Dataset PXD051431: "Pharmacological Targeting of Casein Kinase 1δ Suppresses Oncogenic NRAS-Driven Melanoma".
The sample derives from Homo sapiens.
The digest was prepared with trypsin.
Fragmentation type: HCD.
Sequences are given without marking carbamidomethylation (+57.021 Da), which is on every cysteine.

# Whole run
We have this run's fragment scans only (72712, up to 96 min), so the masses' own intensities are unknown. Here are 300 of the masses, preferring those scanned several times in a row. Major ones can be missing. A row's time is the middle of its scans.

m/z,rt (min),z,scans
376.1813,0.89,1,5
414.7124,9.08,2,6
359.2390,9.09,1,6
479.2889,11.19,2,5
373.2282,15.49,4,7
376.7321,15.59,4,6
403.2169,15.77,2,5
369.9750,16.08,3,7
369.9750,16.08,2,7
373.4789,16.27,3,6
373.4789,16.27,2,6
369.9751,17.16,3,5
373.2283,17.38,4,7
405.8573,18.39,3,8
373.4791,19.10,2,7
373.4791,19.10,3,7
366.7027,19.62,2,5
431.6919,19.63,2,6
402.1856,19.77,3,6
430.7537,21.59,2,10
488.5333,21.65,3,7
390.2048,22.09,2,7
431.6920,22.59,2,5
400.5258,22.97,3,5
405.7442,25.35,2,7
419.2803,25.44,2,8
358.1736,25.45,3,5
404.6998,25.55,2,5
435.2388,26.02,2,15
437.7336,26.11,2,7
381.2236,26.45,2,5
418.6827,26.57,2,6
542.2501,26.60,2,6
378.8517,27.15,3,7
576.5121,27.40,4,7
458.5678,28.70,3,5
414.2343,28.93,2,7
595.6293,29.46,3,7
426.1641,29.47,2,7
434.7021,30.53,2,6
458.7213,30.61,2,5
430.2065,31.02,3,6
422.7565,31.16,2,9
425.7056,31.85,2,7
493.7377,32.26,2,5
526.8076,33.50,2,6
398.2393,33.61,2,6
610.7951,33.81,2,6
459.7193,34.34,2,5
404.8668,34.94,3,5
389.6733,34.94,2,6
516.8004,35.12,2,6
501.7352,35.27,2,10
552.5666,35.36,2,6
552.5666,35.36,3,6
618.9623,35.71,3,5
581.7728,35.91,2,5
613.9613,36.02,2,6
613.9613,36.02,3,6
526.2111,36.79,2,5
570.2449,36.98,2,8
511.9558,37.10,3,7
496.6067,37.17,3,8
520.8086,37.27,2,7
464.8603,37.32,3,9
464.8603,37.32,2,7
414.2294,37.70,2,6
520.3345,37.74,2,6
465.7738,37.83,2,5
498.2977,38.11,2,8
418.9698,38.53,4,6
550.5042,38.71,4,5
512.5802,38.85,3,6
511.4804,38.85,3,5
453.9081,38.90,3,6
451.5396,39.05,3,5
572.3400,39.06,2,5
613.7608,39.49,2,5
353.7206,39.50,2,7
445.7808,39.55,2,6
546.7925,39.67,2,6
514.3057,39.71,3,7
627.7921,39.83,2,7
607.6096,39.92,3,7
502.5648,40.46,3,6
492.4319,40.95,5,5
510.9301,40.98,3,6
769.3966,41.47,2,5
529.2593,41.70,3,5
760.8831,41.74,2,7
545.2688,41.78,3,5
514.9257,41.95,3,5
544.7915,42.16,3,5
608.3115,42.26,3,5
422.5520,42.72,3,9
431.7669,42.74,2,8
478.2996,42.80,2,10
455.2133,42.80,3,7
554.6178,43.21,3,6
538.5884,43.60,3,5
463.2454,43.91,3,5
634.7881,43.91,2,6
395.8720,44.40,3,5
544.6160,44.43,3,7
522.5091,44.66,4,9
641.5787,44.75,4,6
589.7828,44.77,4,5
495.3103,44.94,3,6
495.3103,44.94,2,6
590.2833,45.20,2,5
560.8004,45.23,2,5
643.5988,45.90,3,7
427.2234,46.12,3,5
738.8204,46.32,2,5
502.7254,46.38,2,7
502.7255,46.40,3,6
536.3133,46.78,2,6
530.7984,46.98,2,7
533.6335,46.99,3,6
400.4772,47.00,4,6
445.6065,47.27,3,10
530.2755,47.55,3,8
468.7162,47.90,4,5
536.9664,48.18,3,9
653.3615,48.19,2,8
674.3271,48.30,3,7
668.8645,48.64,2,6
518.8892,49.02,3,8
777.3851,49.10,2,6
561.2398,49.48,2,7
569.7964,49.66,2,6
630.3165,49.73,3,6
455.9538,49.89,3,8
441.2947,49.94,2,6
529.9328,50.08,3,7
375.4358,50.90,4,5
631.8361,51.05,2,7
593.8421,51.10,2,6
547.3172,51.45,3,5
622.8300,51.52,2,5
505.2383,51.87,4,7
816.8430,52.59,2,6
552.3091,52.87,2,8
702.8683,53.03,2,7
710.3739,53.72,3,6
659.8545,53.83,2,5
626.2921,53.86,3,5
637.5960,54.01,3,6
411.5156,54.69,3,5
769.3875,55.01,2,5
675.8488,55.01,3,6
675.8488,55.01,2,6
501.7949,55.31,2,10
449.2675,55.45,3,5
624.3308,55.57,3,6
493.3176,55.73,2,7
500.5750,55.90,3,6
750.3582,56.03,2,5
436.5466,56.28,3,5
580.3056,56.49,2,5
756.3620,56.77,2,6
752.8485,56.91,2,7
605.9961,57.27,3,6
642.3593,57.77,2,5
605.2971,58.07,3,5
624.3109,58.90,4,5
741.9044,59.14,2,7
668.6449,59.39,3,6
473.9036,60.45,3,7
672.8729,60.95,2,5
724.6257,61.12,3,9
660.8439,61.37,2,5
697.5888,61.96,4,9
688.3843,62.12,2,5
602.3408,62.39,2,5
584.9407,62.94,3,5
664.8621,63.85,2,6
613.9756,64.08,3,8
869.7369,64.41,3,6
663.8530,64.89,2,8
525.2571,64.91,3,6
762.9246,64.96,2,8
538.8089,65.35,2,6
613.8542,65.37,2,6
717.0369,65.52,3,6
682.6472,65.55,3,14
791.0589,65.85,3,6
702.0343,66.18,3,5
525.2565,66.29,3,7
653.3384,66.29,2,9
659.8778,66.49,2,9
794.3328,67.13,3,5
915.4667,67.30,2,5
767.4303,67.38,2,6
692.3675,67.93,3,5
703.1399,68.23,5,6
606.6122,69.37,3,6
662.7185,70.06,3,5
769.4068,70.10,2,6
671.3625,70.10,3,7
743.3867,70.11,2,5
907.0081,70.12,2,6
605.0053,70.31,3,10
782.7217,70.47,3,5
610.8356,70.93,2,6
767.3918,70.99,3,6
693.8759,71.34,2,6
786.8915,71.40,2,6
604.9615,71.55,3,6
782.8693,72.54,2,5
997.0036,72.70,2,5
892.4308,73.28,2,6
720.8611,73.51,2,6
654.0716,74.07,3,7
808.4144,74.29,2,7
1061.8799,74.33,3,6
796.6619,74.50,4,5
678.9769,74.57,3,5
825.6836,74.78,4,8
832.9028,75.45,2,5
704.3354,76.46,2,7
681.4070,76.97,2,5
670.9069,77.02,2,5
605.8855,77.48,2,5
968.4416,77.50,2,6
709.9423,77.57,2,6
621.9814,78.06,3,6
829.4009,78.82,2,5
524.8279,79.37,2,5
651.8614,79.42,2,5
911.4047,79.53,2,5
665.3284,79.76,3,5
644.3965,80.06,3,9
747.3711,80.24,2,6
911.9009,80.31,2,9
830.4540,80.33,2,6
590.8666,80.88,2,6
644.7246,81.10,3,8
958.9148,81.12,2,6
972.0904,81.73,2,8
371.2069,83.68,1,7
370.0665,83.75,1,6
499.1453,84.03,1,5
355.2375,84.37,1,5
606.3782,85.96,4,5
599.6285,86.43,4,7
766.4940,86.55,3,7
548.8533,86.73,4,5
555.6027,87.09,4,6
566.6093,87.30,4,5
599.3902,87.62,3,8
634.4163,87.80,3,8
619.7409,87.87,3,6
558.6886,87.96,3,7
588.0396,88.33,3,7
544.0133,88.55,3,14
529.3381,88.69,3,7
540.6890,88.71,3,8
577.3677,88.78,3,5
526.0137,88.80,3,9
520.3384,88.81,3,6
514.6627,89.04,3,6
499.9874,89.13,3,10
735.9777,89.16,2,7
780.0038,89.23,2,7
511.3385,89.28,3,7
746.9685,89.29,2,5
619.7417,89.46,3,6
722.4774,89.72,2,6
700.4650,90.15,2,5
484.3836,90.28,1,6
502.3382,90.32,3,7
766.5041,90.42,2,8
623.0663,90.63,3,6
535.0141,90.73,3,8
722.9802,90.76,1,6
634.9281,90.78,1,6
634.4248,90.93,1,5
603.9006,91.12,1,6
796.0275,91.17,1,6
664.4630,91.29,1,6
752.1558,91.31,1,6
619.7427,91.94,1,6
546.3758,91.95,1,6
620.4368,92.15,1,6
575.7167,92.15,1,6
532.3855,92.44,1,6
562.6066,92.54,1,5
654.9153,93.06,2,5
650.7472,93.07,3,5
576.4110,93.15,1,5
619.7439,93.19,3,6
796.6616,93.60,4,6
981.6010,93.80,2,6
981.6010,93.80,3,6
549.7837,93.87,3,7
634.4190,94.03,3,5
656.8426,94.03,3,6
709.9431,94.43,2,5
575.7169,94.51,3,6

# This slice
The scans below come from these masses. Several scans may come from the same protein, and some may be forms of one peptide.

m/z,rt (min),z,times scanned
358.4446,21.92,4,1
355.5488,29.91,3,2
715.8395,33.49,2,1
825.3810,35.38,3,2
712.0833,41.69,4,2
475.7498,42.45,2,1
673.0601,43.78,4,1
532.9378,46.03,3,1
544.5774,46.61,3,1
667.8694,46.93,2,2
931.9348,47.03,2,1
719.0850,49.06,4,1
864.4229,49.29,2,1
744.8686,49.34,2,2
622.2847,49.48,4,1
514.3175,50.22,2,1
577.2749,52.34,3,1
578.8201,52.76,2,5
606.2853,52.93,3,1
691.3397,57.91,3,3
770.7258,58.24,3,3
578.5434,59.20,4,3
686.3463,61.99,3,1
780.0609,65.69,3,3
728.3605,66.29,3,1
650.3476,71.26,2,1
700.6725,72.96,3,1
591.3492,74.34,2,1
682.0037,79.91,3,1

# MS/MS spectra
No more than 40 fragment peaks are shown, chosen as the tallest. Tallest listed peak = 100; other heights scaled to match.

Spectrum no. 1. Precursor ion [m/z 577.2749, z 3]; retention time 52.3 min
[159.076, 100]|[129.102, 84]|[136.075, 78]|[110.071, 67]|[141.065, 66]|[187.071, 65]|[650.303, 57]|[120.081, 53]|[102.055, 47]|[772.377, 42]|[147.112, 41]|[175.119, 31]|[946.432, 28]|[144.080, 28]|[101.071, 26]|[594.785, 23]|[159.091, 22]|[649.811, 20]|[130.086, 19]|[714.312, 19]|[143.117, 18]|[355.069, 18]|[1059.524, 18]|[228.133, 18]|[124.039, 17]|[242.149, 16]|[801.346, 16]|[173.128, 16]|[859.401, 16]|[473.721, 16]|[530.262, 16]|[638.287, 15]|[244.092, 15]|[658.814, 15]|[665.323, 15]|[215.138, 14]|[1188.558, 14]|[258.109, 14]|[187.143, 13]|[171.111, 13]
Proposed peptide: GEGGLQELSGHFENQK, probability 0.99
Identified fragments:
mz,ion
101.071,imm Q
102.055,imm E
110.071,imm H
120.081,imm F
129.102,y(1)-18
130.086,y(1)-17
143.117,int(GL-28)
147.112,y(1)
159.076,a(2)
171.111,int(GL)
187.071,b(2)
228.133,int(GGL)
242.149,int(LQ)
244.092,b(3)
258.109,int(QE)
473.721,y(8)(2+)
530.262,y(9)(2+)
594.785,y(10)(2+)
649.811,y(11)-18(2+)
650.303,y(11)-17(2+)
658.814,y(11)(2+)
665.323,y(5)
772.377,y(14)(2+)
859.401,y(7)
946.432,y(8)
1059.524,y(9)
1188.558,y(10)

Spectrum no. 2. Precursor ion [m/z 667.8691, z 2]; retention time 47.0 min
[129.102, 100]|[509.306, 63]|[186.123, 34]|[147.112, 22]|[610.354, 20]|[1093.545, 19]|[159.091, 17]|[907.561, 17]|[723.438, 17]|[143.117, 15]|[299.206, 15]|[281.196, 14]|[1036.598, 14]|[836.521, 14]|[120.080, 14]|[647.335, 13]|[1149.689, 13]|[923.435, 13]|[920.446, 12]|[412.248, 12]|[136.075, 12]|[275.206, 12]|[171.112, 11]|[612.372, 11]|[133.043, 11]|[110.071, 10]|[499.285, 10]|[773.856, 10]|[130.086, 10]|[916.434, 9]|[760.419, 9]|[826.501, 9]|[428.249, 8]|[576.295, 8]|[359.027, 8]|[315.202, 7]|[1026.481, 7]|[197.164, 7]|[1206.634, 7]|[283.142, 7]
Proposed peptide: KATLETPTFAQK, probability 0.60; alternatively EKAVFLSLNADK, probability 0.10; alternatively another sequence or form, probability 0.30
Identified fragments, assuming the first:
mz,ion
120.080,imm F
129.102,y(1)-18
130.086,y(1)-17
147.112,y(1)
1206.634,y(11)

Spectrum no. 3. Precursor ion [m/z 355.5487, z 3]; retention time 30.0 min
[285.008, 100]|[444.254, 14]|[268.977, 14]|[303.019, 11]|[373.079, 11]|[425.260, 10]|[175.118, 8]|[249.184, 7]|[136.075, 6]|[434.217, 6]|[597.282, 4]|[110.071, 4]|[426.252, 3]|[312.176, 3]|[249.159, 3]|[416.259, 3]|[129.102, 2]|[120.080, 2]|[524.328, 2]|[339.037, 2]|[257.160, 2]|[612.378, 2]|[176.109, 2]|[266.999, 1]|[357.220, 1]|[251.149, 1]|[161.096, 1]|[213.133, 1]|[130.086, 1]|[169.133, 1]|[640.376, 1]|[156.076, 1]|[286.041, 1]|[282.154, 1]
Proposed peptide: RLSSPVLHR, probability 0.99
Identified fragments:
mz,ion
110.071,imm H
175.118,y(1)
213.133,y(3)(2+)
312.176,y(2)
357.220,b(3)
416.259,a(4)
425.260,y(3)
444.254,b(4)
524.328,y(4)
612.378,a(6)
640.376,b(6)

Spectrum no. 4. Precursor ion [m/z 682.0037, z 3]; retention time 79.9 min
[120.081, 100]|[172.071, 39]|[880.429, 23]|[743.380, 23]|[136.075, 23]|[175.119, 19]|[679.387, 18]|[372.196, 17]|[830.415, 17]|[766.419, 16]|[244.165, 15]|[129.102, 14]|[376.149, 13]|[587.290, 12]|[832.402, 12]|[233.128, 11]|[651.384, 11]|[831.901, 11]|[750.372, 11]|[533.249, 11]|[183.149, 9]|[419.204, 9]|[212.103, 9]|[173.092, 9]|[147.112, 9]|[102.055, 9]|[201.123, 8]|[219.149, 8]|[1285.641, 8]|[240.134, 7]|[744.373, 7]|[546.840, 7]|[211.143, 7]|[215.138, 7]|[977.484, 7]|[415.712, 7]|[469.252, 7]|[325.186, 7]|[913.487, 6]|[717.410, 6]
Proposed peptide: GNLPYDVTEESIKEFFR, probability 0.90
Identified fragments:
mz,ion
102.055,imm E
120.081,imm F
136.075,imm Y
172.071,b(2)
175.119,y(1)
183.149,int(LP-28)
201.123,int(VT)
211.143,int(LP)
325.186,int(NLP)
376.149,int(PYD)
469.252,y(3)
587.290,y(14)(3+)
750.372,y(12)(2+)
831.901,y(13)(2+)
832.402,y(13)(2+) M+1
880.429,y(14)(2+)
1285.641,y(10)

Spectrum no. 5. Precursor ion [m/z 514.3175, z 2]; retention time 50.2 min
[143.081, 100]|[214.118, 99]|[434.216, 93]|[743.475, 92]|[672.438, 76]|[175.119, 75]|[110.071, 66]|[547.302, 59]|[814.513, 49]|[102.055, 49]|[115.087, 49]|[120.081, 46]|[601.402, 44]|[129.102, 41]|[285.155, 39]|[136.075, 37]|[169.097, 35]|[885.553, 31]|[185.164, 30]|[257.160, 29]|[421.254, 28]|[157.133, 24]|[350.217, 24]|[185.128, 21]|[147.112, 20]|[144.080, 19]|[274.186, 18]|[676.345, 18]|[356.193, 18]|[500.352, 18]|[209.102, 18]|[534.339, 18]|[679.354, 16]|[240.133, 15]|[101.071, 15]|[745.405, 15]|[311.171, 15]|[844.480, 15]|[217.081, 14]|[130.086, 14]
Proposed peptide: AAAAAATVLLR, probability 0.99
Identified fragments:
mz,ion
115.087,a(2)
143.081,b(2)
175.119,y(1)
214.118,b(3)
257.160,a(4)
285.155,b(4)
356.193,b(5)
500.352,y(4)
601.402,y(5)
672.438,y(6)
743.475,y(7)
814.513,y(8)
885.553,y(9)
Probably mixed in: VIHALSENELCVR [z=3] - y(2) 274.186, b(3) 350.217, b(4) 421.254, y(3) 434.216, b(5) 534.339, y(4) 547.302, y(5) 676.345

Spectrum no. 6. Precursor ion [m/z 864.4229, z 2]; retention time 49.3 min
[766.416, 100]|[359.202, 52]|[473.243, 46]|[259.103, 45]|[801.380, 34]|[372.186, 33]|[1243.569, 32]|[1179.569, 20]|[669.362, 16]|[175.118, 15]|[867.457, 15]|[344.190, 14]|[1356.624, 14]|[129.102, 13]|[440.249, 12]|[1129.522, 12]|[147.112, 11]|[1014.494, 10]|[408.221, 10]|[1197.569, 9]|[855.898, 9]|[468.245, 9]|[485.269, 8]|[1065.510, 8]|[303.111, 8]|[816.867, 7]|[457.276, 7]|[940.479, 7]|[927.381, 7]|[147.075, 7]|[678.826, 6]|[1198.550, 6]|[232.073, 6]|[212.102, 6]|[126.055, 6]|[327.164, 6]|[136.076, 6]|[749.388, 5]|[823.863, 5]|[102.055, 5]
Proposed peptide: SGNLLNDM(ox)TPPVNPSR, probability 0.99
Identified fragments:
mz,ion
175.118,y(1)
212.102,int(NP)
259.103,b(3)
344.190,a(4)
359.202,y(3)
372.186,b(4)
408.221,int(PPVN)
457.276,a(5)
468.245,b(5)-17
473.243,y(4)
485.269,b(5)
669.362,y(6)
678.826,y(12)(2+)
749.388,y(7)-17
766.416,y(7)
855.898,precursor-17(2+)
867.457,y(8)
1014.494,y(9)
1129.522,y(10)
1179.569,y(11)-64
1243.569,y(11)

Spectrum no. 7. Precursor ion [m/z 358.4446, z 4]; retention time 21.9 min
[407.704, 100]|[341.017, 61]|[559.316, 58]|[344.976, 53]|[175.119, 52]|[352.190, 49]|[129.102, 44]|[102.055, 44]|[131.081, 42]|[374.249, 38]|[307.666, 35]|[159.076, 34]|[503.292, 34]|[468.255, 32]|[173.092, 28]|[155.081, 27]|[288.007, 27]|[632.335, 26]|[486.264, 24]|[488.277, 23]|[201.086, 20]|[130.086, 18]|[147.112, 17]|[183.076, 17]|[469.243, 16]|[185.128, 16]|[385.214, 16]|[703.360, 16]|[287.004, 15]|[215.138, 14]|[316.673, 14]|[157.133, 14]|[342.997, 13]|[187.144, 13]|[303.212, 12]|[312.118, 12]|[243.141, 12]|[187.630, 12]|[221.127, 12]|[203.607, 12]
Proposed peptide: KQQTLEAEEAKR, probability 0.99
Identified fragments:
mz,ion
102.055,imm E
173.092,int(EA-28)
175.119,y(1)
183.076,int(EA-18)
187.144,int(TL-28)
187.630,y(3)(2+)
201.086,int(EA)
215.138,int(TL)
243.141,y(4)-18(2+)
303.212,y(2)
307.666,y(5)-18(2+)
316.673,y(5)(2+)
352.190,y(6)(2+)
374.249,y(3)
385.214,b(3)
407.704,y(7)-18(2+)
468.255,b(4)-18
469.243,b(4)-17
486.264,b(4)
503.292,y(4)
632.335,y(5)
703.360,y(6)

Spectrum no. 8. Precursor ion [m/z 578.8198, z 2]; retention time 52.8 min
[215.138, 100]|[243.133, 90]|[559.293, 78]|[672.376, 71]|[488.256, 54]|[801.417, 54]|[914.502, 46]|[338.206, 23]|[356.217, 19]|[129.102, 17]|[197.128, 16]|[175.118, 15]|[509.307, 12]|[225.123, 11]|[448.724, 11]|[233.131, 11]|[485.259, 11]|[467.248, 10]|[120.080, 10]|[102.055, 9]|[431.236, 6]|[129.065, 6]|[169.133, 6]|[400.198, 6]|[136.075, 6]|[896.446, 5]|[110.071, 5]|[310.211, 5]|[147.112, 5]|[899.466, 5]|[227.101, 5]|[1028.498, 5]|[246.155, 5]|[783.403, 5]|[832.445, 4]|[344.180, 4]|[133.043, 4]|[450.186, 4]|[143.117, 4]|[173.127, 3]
Proposed peptide: EILELAGNAAR, probability 0.99
Identified fragments:
mz,ion
102.055,a(1)
129.065,int(AG)
175.118,y(1)
215.138,a(2)
225.123,b(2)-18
243.133,b(2)
246.155,y(2)
338.206,b(3)-18
356.217,b(3)
431.236,y(4)
467.248,b(4)-18
485.259,b(4)
488.256,y(5)
559.293,y(6)
672.376,y(7)
783.403,y(8)-18
801.417,y(8)
914.502,y(9)

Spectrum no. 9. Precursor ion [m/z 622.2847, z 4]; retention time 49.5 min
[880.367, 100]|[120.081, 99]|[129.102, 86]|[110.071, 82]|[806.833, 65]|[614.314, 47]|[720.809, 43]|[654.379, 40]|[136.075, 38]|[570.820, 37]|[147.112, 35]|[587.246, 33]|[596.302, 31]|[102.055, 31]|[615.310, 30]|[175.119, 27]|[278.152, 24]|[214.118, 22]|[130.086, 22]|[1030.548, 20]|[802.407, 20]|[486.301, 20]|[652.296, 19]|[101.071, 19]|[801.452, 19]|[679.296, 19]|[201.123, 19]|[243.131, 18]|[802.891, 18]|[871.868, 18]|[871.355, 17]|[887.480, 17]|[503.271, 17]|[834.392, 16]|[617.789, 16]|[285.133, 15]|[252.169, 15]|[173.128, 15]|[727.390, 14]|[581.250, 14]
Proposed peptide: (fo)-LKEQSIFGDHRDEEEETHMK, probability 0.30; alternatively another sequence or form, probability 0.70
Identified fragments:
mz,ion
101.071,imm Q
102.055,imm E
110.071,imm H
120.081,imm F
129.102,y(1)-18
130.086,y(1)-17
147.112,y(1)
173.128,int(SI-28)
201.123,int(SI)
252.169,b(2)-18
278.152,y(2)
587.246,y(14)(3+)
596.302,b(5)-18
614.314,b(5)
720.809,y(11)(2+)
727.390,b(6)
806.833,y(13)(2+)
871.355,y(14)-18(2+)
880.367,y(14)(2+)

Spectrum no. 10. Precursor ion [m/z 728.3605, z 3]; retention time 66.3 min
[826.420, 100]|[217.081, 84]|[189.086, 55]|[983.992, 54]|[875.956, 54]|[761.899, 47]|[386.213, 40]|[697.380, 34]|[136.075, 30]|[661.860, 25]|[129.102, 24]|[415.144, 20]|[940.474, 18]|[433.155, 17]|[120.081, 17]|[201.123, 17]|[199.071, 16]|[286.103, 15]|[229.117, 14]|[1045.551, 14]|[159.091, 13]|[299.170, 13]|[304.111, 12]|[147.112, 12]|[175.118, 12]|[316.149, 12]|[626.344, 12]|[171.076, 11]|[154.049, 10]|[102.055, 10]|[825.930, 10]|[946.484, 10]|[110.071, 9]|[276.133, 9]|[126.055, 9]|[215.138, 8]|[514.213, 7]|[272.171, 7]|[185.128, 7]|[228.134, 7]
Proposed peptide: SESEVEEAAAIIAQ(deam)RPDNPR, probability 0.90
Identified fragments:
mz,ion
102.055,imm E
175.118,y(1)
185.128,int(AI)
189.086,a(2)
199.071,b(2)-18
201.123,int(EV-28)
217.081,b(2)
229.117,int(EV)
272.171,y(2)
286.103,b(3)-18
304.111,b(3)
316.149,int(SEV)
386.213,y(3)
415.144,b(4)-18
433.155,b(4)
514.213,b(5)-18
626.344,y(11)(2+)
661.860,y(12)(2+)
697.380,y(13)(2+)
761.899,y(14)(2+)
826.420,y(15)(2+)
875.956,y(16)(2+)
940.474,y(17)(2+)
983.992,y(18)(2+)

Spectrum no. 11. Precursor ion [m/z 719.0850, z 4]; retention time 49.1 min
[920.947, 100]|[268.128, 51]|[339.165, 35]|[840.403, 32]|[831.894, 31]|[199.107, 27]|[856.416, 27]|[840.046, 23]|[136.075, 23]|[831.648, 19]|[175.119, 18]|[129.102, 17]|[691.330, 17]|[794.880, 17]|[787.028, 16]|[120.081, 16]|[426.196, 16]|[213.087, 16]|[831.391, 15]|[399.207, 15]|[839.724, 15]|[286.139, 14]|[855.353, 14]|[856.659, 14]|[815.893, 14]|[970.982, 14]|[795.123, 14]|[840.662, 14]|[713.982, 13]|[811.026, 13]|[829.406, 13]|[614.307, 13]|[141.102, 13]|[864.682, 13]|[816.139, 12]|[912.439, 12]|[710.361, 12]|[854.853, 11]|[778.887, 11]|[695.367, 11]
Proposed peptide: (fo)-VASASAGSCDVPSPFNHRPGSHLDSHR, probability 0.40; alternatively another sequence or form, probability 0.60
Identified fragments:
mz,ion
120.081,imm F
175.119,y(1)
199.107,b(2)
268.128,b(3)-18
286.139,b(3)
339.165,b(4)-18
399.207,y(3)
426.196,b(5)-18
614.307,y(16)(3+)
787.028,y(21)(3+)
839.724,y(23)(3+)
912.439,y(16)-17(2+)
920.947,y(16)(2+)

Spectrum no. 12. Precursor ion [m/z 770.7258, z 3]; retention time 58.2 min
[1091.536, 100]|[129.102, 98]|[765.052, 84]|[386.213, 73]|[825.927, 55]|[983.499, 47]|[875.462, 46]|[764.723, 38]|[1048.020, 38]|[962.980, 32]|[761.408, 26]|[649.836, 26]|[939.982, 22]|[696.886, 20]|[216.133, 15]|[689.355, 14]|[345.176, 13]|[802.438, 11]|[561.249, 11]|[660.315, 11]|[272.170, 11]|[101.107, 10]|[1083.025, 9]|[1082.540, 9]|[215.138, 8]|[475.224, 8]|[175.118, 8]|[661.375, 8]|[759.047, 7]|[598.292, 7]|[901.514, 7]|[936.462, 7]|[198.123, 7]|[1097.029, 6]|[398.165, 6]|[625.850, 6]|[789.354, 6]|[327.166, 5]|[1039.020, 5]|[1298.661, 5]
Against scan 10, this peptide measures about 127.10 Da heavier. Recurring here: that scan's y(1), y(2) and y(3).
Proposed peptide: KSESEVEEAAAIIAQRPDNPR, probability 0.99
Identified fragments:
mz,ion
101.107,a(1)
175.118,y(1)
198.123,b(2)-18
216.133,b(2)
272.170,y(2)
327.166,b(3)-18
345.176,b(3)
386.213,y(3)
561.249,b(5)
598.292,y(5)
625.850,y(11)(2+)
660.315,b(6)
696.886,y(13)(2+)
761.408,y(14)(2+)
764.723,precursor-18(3+)
765.052,precursor-17(3+)
789.354,b(7)
825.927,y(15)(2+)
875.462,y(16)(2+)
936.462,y(8)-17
939.982,y(17)(2+)
962.980,b(18)(2+)
983.499,y(18)(2+)
1039.020,y(19)-18(2+)
1048.020,y(19)(2+)
1082.540,y(20)-18(2+)
1083.025,y(20)-17(2+)
1091.536,y(20)(2+)

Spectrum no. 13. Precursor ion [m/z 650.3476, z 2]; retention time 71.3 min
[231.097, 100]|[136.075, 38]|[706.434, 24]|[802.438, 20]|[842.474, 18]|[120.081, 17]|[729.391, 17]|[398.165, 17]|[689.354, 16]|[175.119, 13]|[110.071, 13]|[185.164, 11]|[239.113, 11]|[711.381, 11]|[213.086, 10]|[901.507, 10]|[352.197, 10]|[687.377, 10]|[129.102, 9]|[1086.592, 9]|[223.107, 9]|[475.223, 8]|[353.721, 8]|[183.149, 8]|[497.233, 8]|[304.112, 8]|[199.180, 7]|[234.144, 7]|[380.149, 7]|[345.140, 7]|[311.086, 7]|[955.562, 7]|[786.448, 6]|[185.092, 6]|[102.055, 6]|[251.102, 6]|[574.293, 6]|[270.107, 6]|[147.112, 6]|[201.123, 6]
Proposed peptide: THLYTLILNPD, probability 0.99
Identified fragments:
mz,ion
110.071,imm H
136.075,imm Y
213.086,y(2)-18
231.097,y(2)
239.113,b(2)
345.140,y(3)
352.197,b(3)
711.381,b(6)-18
729.391,b(6)
842.474,b(7)
955.562,b(8)

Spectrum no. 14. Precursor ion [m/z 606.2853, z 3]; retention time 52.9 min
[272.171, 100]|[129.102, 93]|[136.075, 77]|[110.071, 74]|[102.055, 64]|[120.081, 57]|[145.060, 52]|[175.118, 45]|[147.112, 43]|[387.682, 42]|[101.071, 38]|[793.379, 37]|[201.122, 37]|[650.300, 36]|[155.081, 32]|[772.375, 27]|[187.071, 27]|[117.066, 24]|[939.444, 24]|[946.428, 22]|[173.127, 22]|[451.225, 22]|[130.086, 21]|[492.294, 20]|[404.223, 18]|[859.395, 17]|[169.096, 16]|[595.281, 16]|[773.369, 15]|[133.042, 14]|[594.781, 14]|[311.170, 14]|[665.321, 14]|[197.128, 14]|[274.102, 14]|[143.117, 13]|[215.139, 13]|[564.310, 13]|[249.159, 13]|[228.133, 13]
Relative to scan 1, the neutral mass is about 87.03 Da heavier. The peaks in common include that scan's y(1), y(5), y(7), y(8), y(10)(2+) and y(14)(2+). Moved by the same mass: that scan's b(2) to 274.102 (b(3) here).
Proposed peptide: SGEGGLQELSGHFENQK, probability 0.99
Identified fragments:
mz,ion
101.071,imm Q
102.055,imm E
110.071,imm H
117.066,a(2)
120.081,imm F
129.102,y(1)-18
130.086,y(1)-17
145.060,b(2)
147.112,y(1)
228.133,int(GGL)
274.102,b(3)
594.781,y(10)(2+)
595.281,y(10)(2+) M+1
650.300,b(13)(2+)
665.321,y(5)
772.375,y(14)(2+)
859.395,y(7)
946.428,y(8)

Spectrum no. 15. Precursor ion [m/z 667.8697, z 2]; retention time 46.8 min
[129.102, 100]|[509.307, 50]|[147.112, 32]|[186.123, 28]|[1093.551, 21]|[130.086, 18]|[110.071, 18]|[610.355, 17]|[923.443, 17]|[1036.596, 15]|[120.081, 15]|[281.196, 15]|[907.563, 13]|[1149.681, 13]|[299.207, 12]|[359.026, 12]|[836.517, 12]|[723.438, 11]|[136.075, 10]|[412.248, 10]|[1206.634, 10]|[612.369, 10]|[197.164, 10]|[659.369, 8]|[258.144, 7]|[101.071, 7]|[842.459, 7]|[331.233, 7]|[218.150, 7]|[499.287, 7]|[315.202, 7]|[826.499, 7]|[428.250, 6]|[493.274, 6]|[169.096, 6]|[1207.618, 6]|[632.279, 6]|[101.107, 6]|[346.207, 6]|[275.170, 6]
Proposed peptide: KATLETPTFAQK, probability 0.90
Identified fragments:
mz,ion
101.071,imm Q
101.107,a(1)
120.081,imm F
129.102,y(1)-18
130.086,y(1)-17
147.112,y(1)
258.144,y(2)-17
275.170,y(2)
346.207,y(3)
493.274,y(4)
842.459,b(8)
1206.634,y(11)

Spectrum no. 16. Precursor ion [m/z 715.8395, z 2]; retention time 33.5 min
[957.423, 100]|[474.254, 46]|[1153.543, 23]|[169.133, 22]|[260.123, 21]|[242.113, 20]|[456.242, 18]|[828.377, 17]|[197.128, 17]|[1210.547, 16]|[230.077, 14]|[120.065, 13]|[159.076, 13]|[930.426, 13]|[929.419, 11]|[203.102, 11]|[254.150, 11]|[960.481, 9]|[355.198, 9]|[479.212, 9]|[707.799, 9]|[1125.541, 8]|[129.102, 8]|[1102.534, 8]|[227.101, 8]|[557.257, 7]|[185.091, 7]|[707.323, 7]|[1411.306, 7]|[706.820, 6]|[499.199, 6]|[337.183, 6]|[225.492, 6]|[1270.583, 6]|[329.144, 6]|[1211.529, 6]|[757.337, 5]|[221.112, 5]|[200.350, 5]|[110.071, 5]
Proposed peptide: LREDENAEPVGTT, probability 0.99
Identified fragments:
mz,ion
120.065,y(1)
159.076,int(GT)
169.133,int(PV-28)
197.128,int(PV)
203.102,y(2)-18
221.112,y(2)
227.101,int(EP)
254.150,int(PVG)
260.123,y(3)-18
355.198,int(PVGT)
456.242,y(5)-18
474.254,y(5)
479.212,b(8)(2+)
706.820,precursor-18(2+)
707.323,precursor-17(2+)
757.337,b(6)
828.377,b(7)
957.423,b(8)
1125.541,a(10)
1153.543,b(10)
1210.547,b(11)

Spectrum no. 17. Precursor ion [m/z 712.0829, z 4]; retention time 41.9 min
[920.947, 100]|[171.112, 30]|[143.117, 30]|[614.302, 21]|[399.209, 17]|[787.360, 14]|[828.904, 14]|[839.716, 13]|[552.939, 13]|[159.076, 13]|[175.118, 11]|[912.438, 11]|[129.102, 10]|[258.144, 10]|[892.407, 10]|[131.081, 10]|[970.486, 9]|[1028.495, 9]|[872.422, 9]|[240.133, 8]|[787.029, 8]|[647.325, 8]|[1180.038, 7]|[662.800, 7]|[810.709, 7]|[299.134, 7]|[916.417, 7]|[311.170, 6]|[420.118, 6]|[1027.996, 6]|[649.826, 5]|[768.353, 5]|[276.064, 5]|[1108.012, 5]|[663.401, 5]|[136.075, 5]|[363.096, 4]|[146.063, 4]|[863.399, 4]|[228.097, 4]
Proposed peptide: VASASAGSCDVPSPFNHRPGSHLDSHR, probability 0.99
Identified fragments:
mz,ion
131.081,int(AS-28)
143.117,a(2)
159.076,int(AS)
171.112,b(2)
175.118,y(1)
240.133,b(3)-18
258.144,b(3)
276.064,int(CD)
311.170,b(4)-18
363.096,int(SCD)
399.209,y(3)
420.118,int(GSCD)
552.939,y(14)(3+)
614.302,y(16)(3+)
647.325,y(17)(3+)
649.826,y(11)(2+)
787.029,y(21)(3+)
787.360,y(21)(3+) M+1
810.709,y(22)(3+)
828.904,y(14)(2+)
839.716,y(23)(3+)
863.399,y(24)(3+)
872.422,y(15)(2+)
892.407,y(25)(3+)
912.438,y(16)-17(2+)
920.947,y(16)(2+)
970.486,y(17)(2+)
1027.996,y(18)(2+)
1028.495,y(18)(2+) M+1
1108.012,y(19)(2+)
1180.038,y(21)(2+)

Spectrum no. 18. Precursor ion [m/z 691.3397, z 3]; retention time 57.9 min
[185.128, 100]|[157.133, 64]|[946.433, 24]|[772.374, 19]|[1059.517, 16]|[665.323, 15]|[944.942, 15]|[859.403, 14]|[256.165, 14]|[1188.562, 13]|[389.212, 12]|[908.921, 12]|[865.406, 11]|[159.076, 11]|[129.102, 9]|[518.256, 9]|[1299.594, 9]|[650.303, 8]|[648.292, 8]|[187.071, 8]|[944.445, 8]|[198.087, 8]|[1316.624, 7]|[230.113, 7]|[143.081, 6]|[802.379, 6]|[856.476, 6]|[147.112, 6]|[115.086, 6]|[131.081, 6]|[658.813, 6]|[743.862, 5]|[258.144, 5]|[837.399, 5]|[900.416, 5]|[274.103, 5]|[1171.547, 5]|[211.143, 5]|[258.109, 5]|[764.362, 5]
Against scan 14, this peptide measures about 255.16 Da heavier. Shared peaks include scan 14's y(1), y(5), y(7), y(8) and y(14)(2+).
Proposed peptide: LAASGEGGLQELSGHFENQK, probability 0.99
Identified fragments:
mz,ion
115.086,int(AA-28)
129.102,y(1)-18
131.081,int(AS-28)
143.081,int(AA)
147.112,y(1)
157.133,a(2)
159.076,int(AS)
185.128,b(2)
187.071,int(GE)
230.113,int(AAS)
256.165,b(3)
258.109,int(QE)
258.144,y(2)-17
274.103,int(SGE)
389.212,y(3)
518.256,y(4)
648.292,y(5)-17
650.303,y(11)-17(2+)
658.813,y(11)(2+)
665.323,y(5)
743.862,y(13)(2+)
772.374,y(14)(2+)
802.379,y(6)
859.403,y(7)
865.406,y(16)(2+)
900.416,y(17)-17(2+)
908.921,y(17)(2+)
944.445,y(18)(2+)
944.942,y(18)(2+) M+1
946.433,y(8)
1059.517,y(9)
1188.562,y(10)
1299.594,y(11)-17
1316.624,y(11)

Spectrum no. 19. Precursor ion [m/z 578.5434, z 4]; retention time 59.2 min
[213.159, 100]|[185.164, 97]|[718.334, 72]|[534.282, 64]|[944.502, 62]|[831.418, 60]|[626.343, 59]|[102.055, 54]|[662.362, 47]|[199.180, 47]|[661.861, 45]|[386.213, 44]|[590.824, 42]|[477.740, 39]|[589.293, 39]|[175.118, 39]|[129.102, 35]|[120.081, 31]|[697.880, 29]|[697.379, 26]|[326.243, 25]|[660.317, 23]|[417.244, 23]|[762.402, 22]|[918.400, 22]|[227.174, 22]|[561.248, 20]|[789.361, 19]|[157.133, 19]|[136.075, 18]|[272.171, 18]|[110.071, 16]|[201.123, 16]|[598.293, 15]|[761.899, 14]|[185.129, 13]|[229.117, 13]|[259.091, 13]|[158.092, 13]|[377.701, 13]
Compared with scan 12, this peptide measures about 0.99 Da heavier. Recurring here: that scan's b(5), b(6), b(7), y(1), y(2), y(3) and y(5). Shifted by that mass, divided by the ion's charge: scan 12's y(11)(2+) to 626.343, y(13)(2+) to 697.379, y(14)(2+) to 761.899.
Proposed peptide: KSESEVEEAAAIIAQ(deam)RPDNPR, probability 0.98
Identified fragments:
mz,ion
102.055,imm E
158.092,y(1)-17
175.118,y(1)
272.171,y(2)
377.701,y(6)(2+)
386.213,y(3)
477.740,y(8)(2+)
534.282,y(9)(2+)
561.248,b(5)
590.824,y(10)(2+)
598.293,y(5)
626.343,y(11)(2+)
660.317,b(6)
661.861,y(12)(2+)
662.362,y(12)(2+) M+1
697.379,y(13)(2+)
697.880,y(13)(2+) M+1
761.899,y(14)(2+)
762.402,y(14)(2+) M+1
789.361,b(7)
918.400,b(8)

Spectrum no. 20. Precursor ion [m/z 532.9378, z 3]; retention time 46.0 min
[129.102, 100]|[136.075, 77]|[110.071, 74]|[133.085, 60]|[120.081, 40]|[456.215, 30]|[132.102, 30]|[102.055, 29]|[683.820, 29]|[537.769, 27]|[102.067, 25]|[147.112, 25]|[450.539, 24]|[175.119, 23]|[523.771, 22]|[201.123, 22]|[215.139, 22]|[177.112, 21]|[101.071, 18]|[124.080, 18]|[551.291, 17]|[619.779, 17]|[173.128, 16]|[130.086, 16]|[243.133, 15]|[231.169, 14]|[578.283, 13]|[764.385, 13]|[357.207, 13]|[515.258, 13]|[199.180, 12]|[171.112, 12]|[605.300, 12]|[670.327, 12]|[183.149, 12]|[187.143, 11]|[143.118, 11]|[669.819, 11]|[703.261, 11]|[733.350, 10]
Proposed peptide: KVADHIGSEHYEVL, probability 0.80; alternatively another sequence or form, probability 0.20
Identified fragments:
mz,ion
102.055,imm E
110.071,imm H
132.102,y(1)
136.075,imm Y
231.169,y(2)
537.769,b(10)(2+)
551.291,b(5)
683.820,b(12)(2+)
733.350,b(13)(2+)

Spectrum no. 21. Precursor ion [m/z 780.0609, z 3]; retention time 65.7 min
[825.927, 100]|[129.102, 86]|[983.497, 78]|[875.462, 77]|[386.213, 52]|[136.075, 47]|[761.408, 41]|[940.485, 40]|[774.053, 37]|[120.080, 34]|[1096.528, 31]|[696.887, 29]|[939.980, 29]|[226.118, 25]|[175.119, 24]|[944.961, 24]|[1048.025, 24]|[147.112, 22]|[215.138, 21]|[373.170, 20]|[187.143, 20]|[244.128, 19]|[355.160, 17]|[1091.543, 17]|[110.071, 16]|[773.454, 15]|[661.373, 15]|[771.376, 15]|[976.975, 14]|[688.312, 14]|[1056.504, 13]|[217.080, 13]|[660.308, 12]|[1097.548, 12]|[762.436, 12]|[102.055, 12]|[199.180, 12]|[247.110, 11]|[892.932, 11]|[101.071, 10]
Relative to scan 12, this peptide measures about 28.01 Da heavier. The peaks in common include scan 12's y(13)(2+), y(14)(2+), y(15)(2+), y(16)(2+), y(17)(2+), y(18)(2+), y(19)(2+) and y(20)(2+). Shifted by that mass, divided by the ion's charge: that scan's b(6) to 688.312, b(18)(2+) to 976.975.
Proposed peptide: K(fo)SESEVEEAAAIIAQRPDNPR, probability 0.60; alternatively (fo)-KSESEVEEAAAIIAQRPDNPR, probability 0.25; alternatively another sequence or form, probability 0.15
Identified fragments, assuming the first:
mz,ion
101.071,imm Q
102.055,imm E
129.102,a(1)
175.119,y(1)
217.080,int(SE)
226.118,b(2)-18
244.128,b(2)
355.160,b(3)-18
373.170,b(3)
386.213,y(3)
661.373,y(12)(2+)
688.312,b(6)
696.887,y(13)(2+)
761.408,y(14)(2+)
774.053,precursor-18(3+)
825.927,y(15)(2+)
875.462,y(16)(2+)
939.980,y(17)(2+)
940.485,y(17)(2+) M+1
976.975,b(18)(2+)
983.497,y(18)(2+)
1048.025,y(19)(2+)
1091.543,y(20)(2+)

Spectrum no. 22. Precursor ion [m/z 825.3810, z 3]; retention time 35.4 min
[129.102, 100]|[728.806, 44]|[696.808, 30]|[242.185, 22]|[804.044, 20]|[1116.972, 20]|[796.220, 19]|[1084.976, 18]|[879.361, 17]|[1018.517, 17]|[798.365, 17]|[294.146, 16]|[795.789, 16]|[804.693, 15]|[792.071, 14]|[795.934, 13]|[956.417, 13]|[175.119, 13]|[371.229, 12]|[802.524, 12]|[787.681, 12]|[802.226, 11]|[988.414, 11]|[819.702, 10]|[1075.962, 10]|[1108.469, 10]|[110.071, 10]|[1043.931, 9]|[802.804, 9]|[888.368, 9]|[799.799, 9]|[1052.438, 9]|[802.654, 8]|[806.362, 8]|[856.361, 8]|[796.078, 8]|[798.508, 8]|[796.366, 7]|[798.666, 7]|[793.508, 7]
Proposed peptide: LKEQSIFGDHRDEEEETHM(ox)K, probability 0.90
Identified fragments:
mz,ion
110.071,imm H
129.102,y(1)-18
242.185,b(2)
294.146,y(2)
371.229,b(3)
696.808,y(11)-64(2+)
728.806,y(11)(2+)
787.681,y(19)(3+)
804.044,precursor-64(3+)
819.702,precursor-17(3+)
856.361,y(14)-64(2+)
879.361,y(14)-18(2+)
888.368,y(14)(2+)
956.417,y(16)-64(2+)
988.414,y(16)(2+)
1018.517,b(9)
1043.931,y(17)-17(2+)
1052.438,y(17)(2+)
1084.976,y(18)-64(2+)
1108.469,y(18)-17(2+)
1116.972,y(18)(2+)

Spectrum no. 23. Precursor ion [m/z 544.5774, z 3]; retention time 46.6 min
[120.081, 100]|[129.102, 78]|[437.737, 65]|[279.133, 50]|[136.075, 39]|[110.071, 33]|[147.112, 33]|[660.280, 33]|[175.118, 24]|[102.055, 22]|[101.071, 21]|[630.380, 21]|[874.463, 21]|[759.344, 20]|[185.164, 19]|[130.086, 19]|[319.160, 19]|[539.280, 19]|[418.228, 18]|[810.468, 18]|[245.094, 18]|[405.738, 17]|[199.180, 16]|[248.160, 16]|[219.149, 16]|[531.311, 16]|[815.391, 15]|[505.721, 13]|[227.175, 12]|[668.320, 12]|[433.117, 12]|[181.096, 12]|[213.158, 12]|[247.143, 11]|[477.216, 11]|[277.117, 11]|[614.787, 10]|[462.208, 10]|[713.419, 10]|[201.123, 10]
Proposed peptide: M(ox)QQHFEFEYQTK, probability 0.99
Identified fragments:
mz,ion
101.071,imm Q
102.055,imm E
110.071,imm H
120.081,imm F
129.102,y(1)-18
130.086,y(1)-17
136.075,imm Y
147.112,y(1)
248.160,y(2)
477.216,b(4)-64
539.280,y(4)
614.787,y(9)(2+)
668.320,y(5)
815.391,y(6)

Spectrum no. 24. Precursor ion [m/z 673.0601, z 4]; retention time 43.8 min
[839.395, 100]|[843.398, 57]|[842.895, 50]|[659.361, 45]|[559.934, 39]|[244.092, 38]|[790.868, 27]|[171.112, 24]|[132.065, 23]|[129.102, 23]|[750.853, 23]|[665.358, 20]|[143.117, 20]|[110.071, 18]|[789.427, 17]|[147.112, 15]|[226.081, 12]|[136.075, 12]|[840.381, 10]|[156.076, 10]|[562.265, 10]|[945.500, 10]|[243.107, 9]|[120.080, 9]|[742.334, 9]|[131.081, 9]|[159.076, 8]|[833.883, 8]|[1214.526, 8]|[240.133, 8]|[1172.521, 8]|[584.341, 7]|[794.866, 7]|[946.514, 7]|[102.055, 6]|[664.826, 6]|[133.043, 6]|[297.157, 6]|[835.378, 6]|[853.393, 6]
Against scan 17, this peptide measures about 156.09 Da lighter. The peaks in common include scan 17's b(2). Moved by the same mass, divided by the ion's charge: scan 17's y(14)(2+) to 750.853 (y(13)(2+) here), y(16)(2+) to 842.895 (y(15)(2+) here), y(16)(3+) to 562.265 (y(15)(3+) here).
Proposed peptide: VASASAGSCDVPSPFNHRPGSHLDSH, probability 0.60; alternatively another sequence or form, probability 0.40
Identified fragments:
mz,ion
110.071,imm H
120.080,imm F
133.043,imm C(cam)
143.117,a(2)
156.076,y(1)
171.112,b(2)
240.133,b(3)-18
243.107,y(2)
562.265,y(15)(3+)
742.334,y(13)-17(2+)
750.853,y(13)(2+)
833.883,y(15)-18(2+)
842.895,y(15)(2+)
843.398,y(15)(2+) M+1

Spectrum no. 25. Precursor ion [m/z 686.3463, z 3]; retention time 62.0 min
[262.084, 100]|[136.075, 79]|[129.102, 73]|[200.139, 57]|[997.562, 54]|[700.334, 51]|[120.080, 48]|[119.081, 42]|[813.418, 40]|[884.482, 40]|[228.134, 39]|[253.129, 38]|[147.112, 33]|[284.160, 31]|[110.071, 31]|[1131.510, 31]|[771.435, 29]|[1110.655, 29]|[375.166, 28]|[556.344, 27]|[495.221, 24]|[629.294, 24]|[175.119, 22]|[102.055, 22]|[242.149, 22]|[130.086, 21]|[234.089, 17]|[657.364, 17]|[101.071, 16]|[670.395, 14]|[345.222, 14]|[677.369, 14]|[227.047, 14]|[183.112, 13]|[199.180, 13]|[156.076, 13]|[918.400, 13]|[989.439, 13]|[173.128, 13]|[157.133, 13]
Proposed peptide: KSESEVEEAAAIIAQRPDN, probability 0.90
Identified fragments:
mz,ion
101.071,imm Q
102.055,imm E
495.221,b(9)(2+)
629.294,y(5)
700.334,y(6)
813.418,y(7)
918.400,b(8)
989.439,b(9)
1131.510,b(11)

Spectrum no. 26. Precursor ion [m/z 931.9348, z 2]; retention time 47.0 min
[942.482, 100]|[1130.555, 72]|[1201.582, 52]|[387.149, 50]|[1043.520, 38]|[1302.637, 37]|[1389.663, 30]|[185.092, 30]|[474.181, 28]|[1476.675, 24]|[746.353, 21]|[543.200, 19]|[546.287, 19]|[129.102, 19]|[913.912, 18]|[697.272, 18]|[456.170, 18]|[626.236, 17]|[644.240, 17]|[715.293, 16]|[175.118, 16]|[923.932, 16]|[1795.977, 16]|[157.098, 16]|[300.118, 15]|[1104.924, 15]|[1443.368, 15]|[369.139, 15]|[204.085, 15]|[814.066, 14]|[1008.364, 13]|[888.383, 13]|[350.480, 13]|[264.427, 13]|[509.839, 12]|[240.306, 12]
Proposed peptide: SPSDSSTASTPVAEQ(deam)IER, probability 0.95
Identified fragments:
mz,ion
157.098,a(2)
175.118,y(1)
185.092,b(2)
300.118,int(PSD)
369.139,b(4)-18
387.149,b(4)
456.170,b(5)-18
474.181,b(5)
543.200,b(6)-18
546.287,y(4)
644.240,b(7)-18
715.293,b(8)-18
746.353,y(6)
942.482,y(8)
1043.520,y(9)
1130.555,y(10)
1201.582,y(11)
1302.637,y(12)
1389.663,y(13)
1476.675,y(14)

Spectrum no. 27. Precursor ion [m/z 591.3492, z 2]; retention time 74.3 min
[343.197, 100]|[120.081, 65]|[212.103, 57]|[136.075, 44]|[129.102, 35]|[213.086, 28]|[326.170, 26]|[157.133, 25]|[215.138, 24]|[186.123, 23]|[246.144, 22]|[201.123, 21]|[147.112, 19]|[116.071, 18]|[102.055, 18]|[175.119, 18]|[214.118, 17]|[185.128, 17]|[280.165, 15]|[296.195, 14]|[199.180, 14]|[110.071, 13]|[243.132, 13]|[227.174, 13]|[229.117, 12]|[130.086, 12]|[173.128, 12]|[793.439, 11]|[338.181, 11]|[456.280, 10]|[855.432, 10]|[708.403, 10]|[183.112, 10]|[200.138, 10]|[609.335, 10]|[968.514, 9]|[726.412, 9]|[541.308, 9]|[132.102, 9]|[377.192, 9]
Proposed peptide: VTIAQGGVLPNI, probability 0.90
Identified fragments:
mz,ion
132.102,y(1)
173.128,a(2)
183.112,b(2)-18
201.123,b(2)
214.118,int(GGV)
229.117,y(2)-17
246.144,y(2)
296.195,b(3)-18
326.170,y(3)-17
343.197,y(3)
456.280,y(4)
609.335,b(7)-18
708.403,b(8)-18
726.412,b(8)

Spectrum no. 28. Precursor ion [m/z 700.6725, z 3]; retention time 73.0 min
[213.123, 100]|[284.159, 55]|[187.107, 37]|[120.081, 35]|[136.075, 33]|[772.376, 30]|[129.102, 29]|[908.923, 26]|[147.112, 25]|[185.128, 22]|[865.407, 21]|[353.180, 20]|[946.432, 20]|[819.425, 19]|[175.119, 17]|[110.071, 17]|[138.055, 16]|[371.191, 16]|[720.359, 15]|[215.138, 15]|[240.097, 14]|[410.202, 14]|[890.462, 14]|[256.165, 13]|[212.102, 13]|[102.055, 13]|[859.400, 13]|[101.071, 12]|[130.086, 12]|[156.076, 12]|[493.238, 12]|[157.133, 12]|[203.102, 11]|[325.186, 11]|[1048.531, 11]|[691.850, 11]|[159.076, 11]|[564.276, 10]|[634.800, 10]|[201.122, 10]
Proposed peptide: (fo)-LAASGEGGLQELSGHFENQK, probability 0.40; alternatively another sequence or form, probability 0.60
Identified fragments:
mz,ion
101.071,imm Q
102.055,imm E
110.071,imm H
120.081,imm F
129.102,y(1)-18
130.086,y(1)-17
147.112,y(1)
159.076,int(AS)
185.128,a(2)
201.122,int(LS)
213.123,b(2)
256.165,a(3)
284.159,b(3)
353.180,b(4)-18
371.191,b(4)
410.202,b(5)-18
772.376,y(14)(2+)
859.400,y(7)
865.407,y(16)(2+)
908.923,y(17)(2+)
946.432,y(8)

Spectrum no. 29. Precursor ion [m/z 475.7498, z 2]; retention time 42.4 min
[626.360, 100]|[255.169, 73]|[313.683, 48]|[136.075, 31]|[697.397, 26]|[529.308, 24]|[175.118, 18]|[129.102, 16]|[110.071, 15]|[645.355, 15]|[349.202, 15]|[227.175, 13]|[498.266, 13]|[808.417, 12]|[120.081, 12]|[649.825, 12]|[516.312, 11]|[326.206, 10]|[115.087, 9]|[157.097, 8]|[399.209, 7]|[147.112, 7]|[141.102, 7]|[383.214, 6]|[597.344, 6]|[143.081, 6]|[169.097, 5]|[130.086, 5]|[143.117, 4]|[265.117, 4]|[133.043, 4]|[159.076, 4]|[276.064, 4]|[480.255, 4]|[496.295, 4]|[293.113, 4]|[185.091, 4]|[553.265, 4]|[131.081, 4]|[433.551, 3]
Proposed peptide: AAYEEVIR, probability 0.80; alternatively another sequence or form, probability 0.20
Identified fragments:
mz,ion
115.087,a(2)
136.075,imm Y
143.081,b(2)
175.118,y(1)
516.312,y(4)
645.355,y(5)
808.417,y(6)

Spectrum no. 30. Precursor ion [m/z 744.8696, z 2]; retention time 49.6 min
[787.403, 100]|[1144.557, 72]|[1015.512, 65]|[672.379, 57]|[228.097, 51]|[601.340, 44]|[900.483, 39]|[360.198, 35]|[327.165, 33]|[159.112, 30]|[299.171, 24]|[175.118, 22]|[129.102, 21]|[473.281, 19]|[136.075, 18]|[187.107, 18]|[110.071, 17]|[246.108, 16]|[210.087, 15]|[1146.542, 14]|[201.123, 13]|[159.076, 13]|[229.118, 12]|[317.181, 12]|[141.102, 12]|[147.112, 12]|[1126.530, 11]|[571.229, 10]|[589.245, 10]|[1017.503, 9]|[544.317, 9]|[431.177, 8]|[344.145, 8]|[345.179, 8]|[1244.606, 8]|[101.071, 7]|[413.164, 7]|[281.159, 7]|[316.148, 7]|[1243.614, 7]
Proposed peptide: ASSVEDIDAGAIGQR, probability 0.99
Identified fragments:
mz,ion
101.071,imm Q
159.076,b(2)
159.112,int(SV-28)
175.118,y(1)
187.107,int(SV)
201.123,int(VE-28)
228.097,b(3)-18
229.118,int(VE)
246.108,b(3)
299.171,int(IGQ)
316.148,int(SVE)
317.181,a(4)
327.165,b(4)-18
344.145,int(VED)
345.179,b(4)
360.198,y(3)
431.177,int(SVED)
473.281,y(4)
544.317,y(5)
571.229,b(6)-18
589.245,b(6)
601.340,y(6)
672.379,y(7)
787.403,y(8)
900.483,y(9)
1015.512,y(10)
1144.557,y(11)
1243.614,y(12)

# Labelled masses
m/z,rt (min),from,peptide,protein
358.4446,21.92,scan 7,KQQTLEAEEAKR,DBN1
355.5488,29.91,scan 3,RLSSPVLHR,DBN1
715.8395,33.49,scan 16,LREDENAEPVGTT,DBN1
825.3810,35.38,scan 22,LKEQSIFGDHRDEEEETHM(ox)K,DBN1
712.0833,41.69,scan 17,VASASAGSCDVPSPFNHRPGSHLDSHR,DBN1
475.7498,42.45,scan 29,AAYEEVIR (uncertain),"DBN1, if the peptide is right"
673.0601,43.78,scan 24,VASASAGSCDVPSPFNHRPGSHLDSH (uncertain),"DBN1, if the peptide is right"
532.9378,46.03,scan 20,KVADHIGSEHYEVL (uncertain),"ASNS, if the peptide is right"
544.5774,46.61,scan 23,M(ox)QQHFEFEYQTK,ASNS
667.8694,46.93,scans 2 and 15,KATLETPTFAQK,GARNL3 (or a close relative)
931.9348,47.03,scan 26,SPSDSSTASTPVAEQ(deam)IER,DBN1
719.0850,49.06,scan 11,(fo)-VASASAGSCDVPSPFNHRPGSHLDSHR (only a guess),"DBN1, if the peptide is right"
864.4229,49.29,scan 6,SGNLLNDM(ox)TPPVNPSR,CANX
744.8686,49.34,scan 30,ASSVEDIDAGAIGQR,DBN1
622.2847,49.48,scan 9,(fo)-LKEQSIFGDHRDEEEETHMK (only a guess),"DBN1, if the peptide is right"
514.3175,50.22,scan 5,AAAAAATVLLR,SLC19A2
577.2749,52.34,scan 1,GEGGLQELSGHFENQK,DBN1
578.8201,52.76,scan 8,EILELAGNAAR,H2AC7 (or a close relative)
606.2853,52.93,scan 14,SGEGGLQELSGHFENQK,DBN1
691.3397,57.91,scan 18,LAASGEGGLQELSGHFENQK,DBN1
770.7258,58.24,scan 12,KSESEVEEAAAIIAQRPDNPR,DBN1
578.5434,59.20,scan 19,KSESEVEEAAAIIAQ(deam)RPDNPR,DBN1
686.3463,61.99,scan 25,KSESEVEEAAAIIAQRPDN,DBN1
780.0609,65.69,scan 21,K(fo)SESEVEEAAAIIAQRPDNPR (site uncertain),DBN1
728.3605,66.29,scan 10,SESEVEEAAAIIAQ(deam)RPDNPR,DBN1
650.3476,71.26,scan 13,THLYTLILNPD,CANX
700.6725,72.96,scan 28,(fo)-LAASGEGGLQELSGHFENQK (only a guess),"DBN1, if the peptide is right"
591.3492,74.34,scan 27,VTIAQGGVLPNI,H2AC7 (or a close relative)
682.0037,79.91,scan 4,GNLPYDVTEESIKEFFR,EIF4B

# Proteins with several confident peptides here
- Scans 1, 3, 7, 10, 12, 14, 16, 17, 18, 19, 21, 22, 25, 26 and 30: 13 peptides of Drebrin (DBN1, Q16643). These scans cover residues 43-62, 118-132, 139-147, 150-162, 238-249, 251-291, 300-326 and 337-354 of its 649 residues. Scans 9, 11, 24, 28 and 29 may belong here too.
- Scans 6 and 13: 2 peptides of Calnexin (CANX, P27824). These scans cover residues 235-245 and 259-274 of its 592 residues.
- Scans 8 and 27: 2 peptides of Histone H2A type 1-D (H2AC7, P20671). These scans cover residues 62-72 and 101-112 of its 130 residues. Each could also come from a close relative.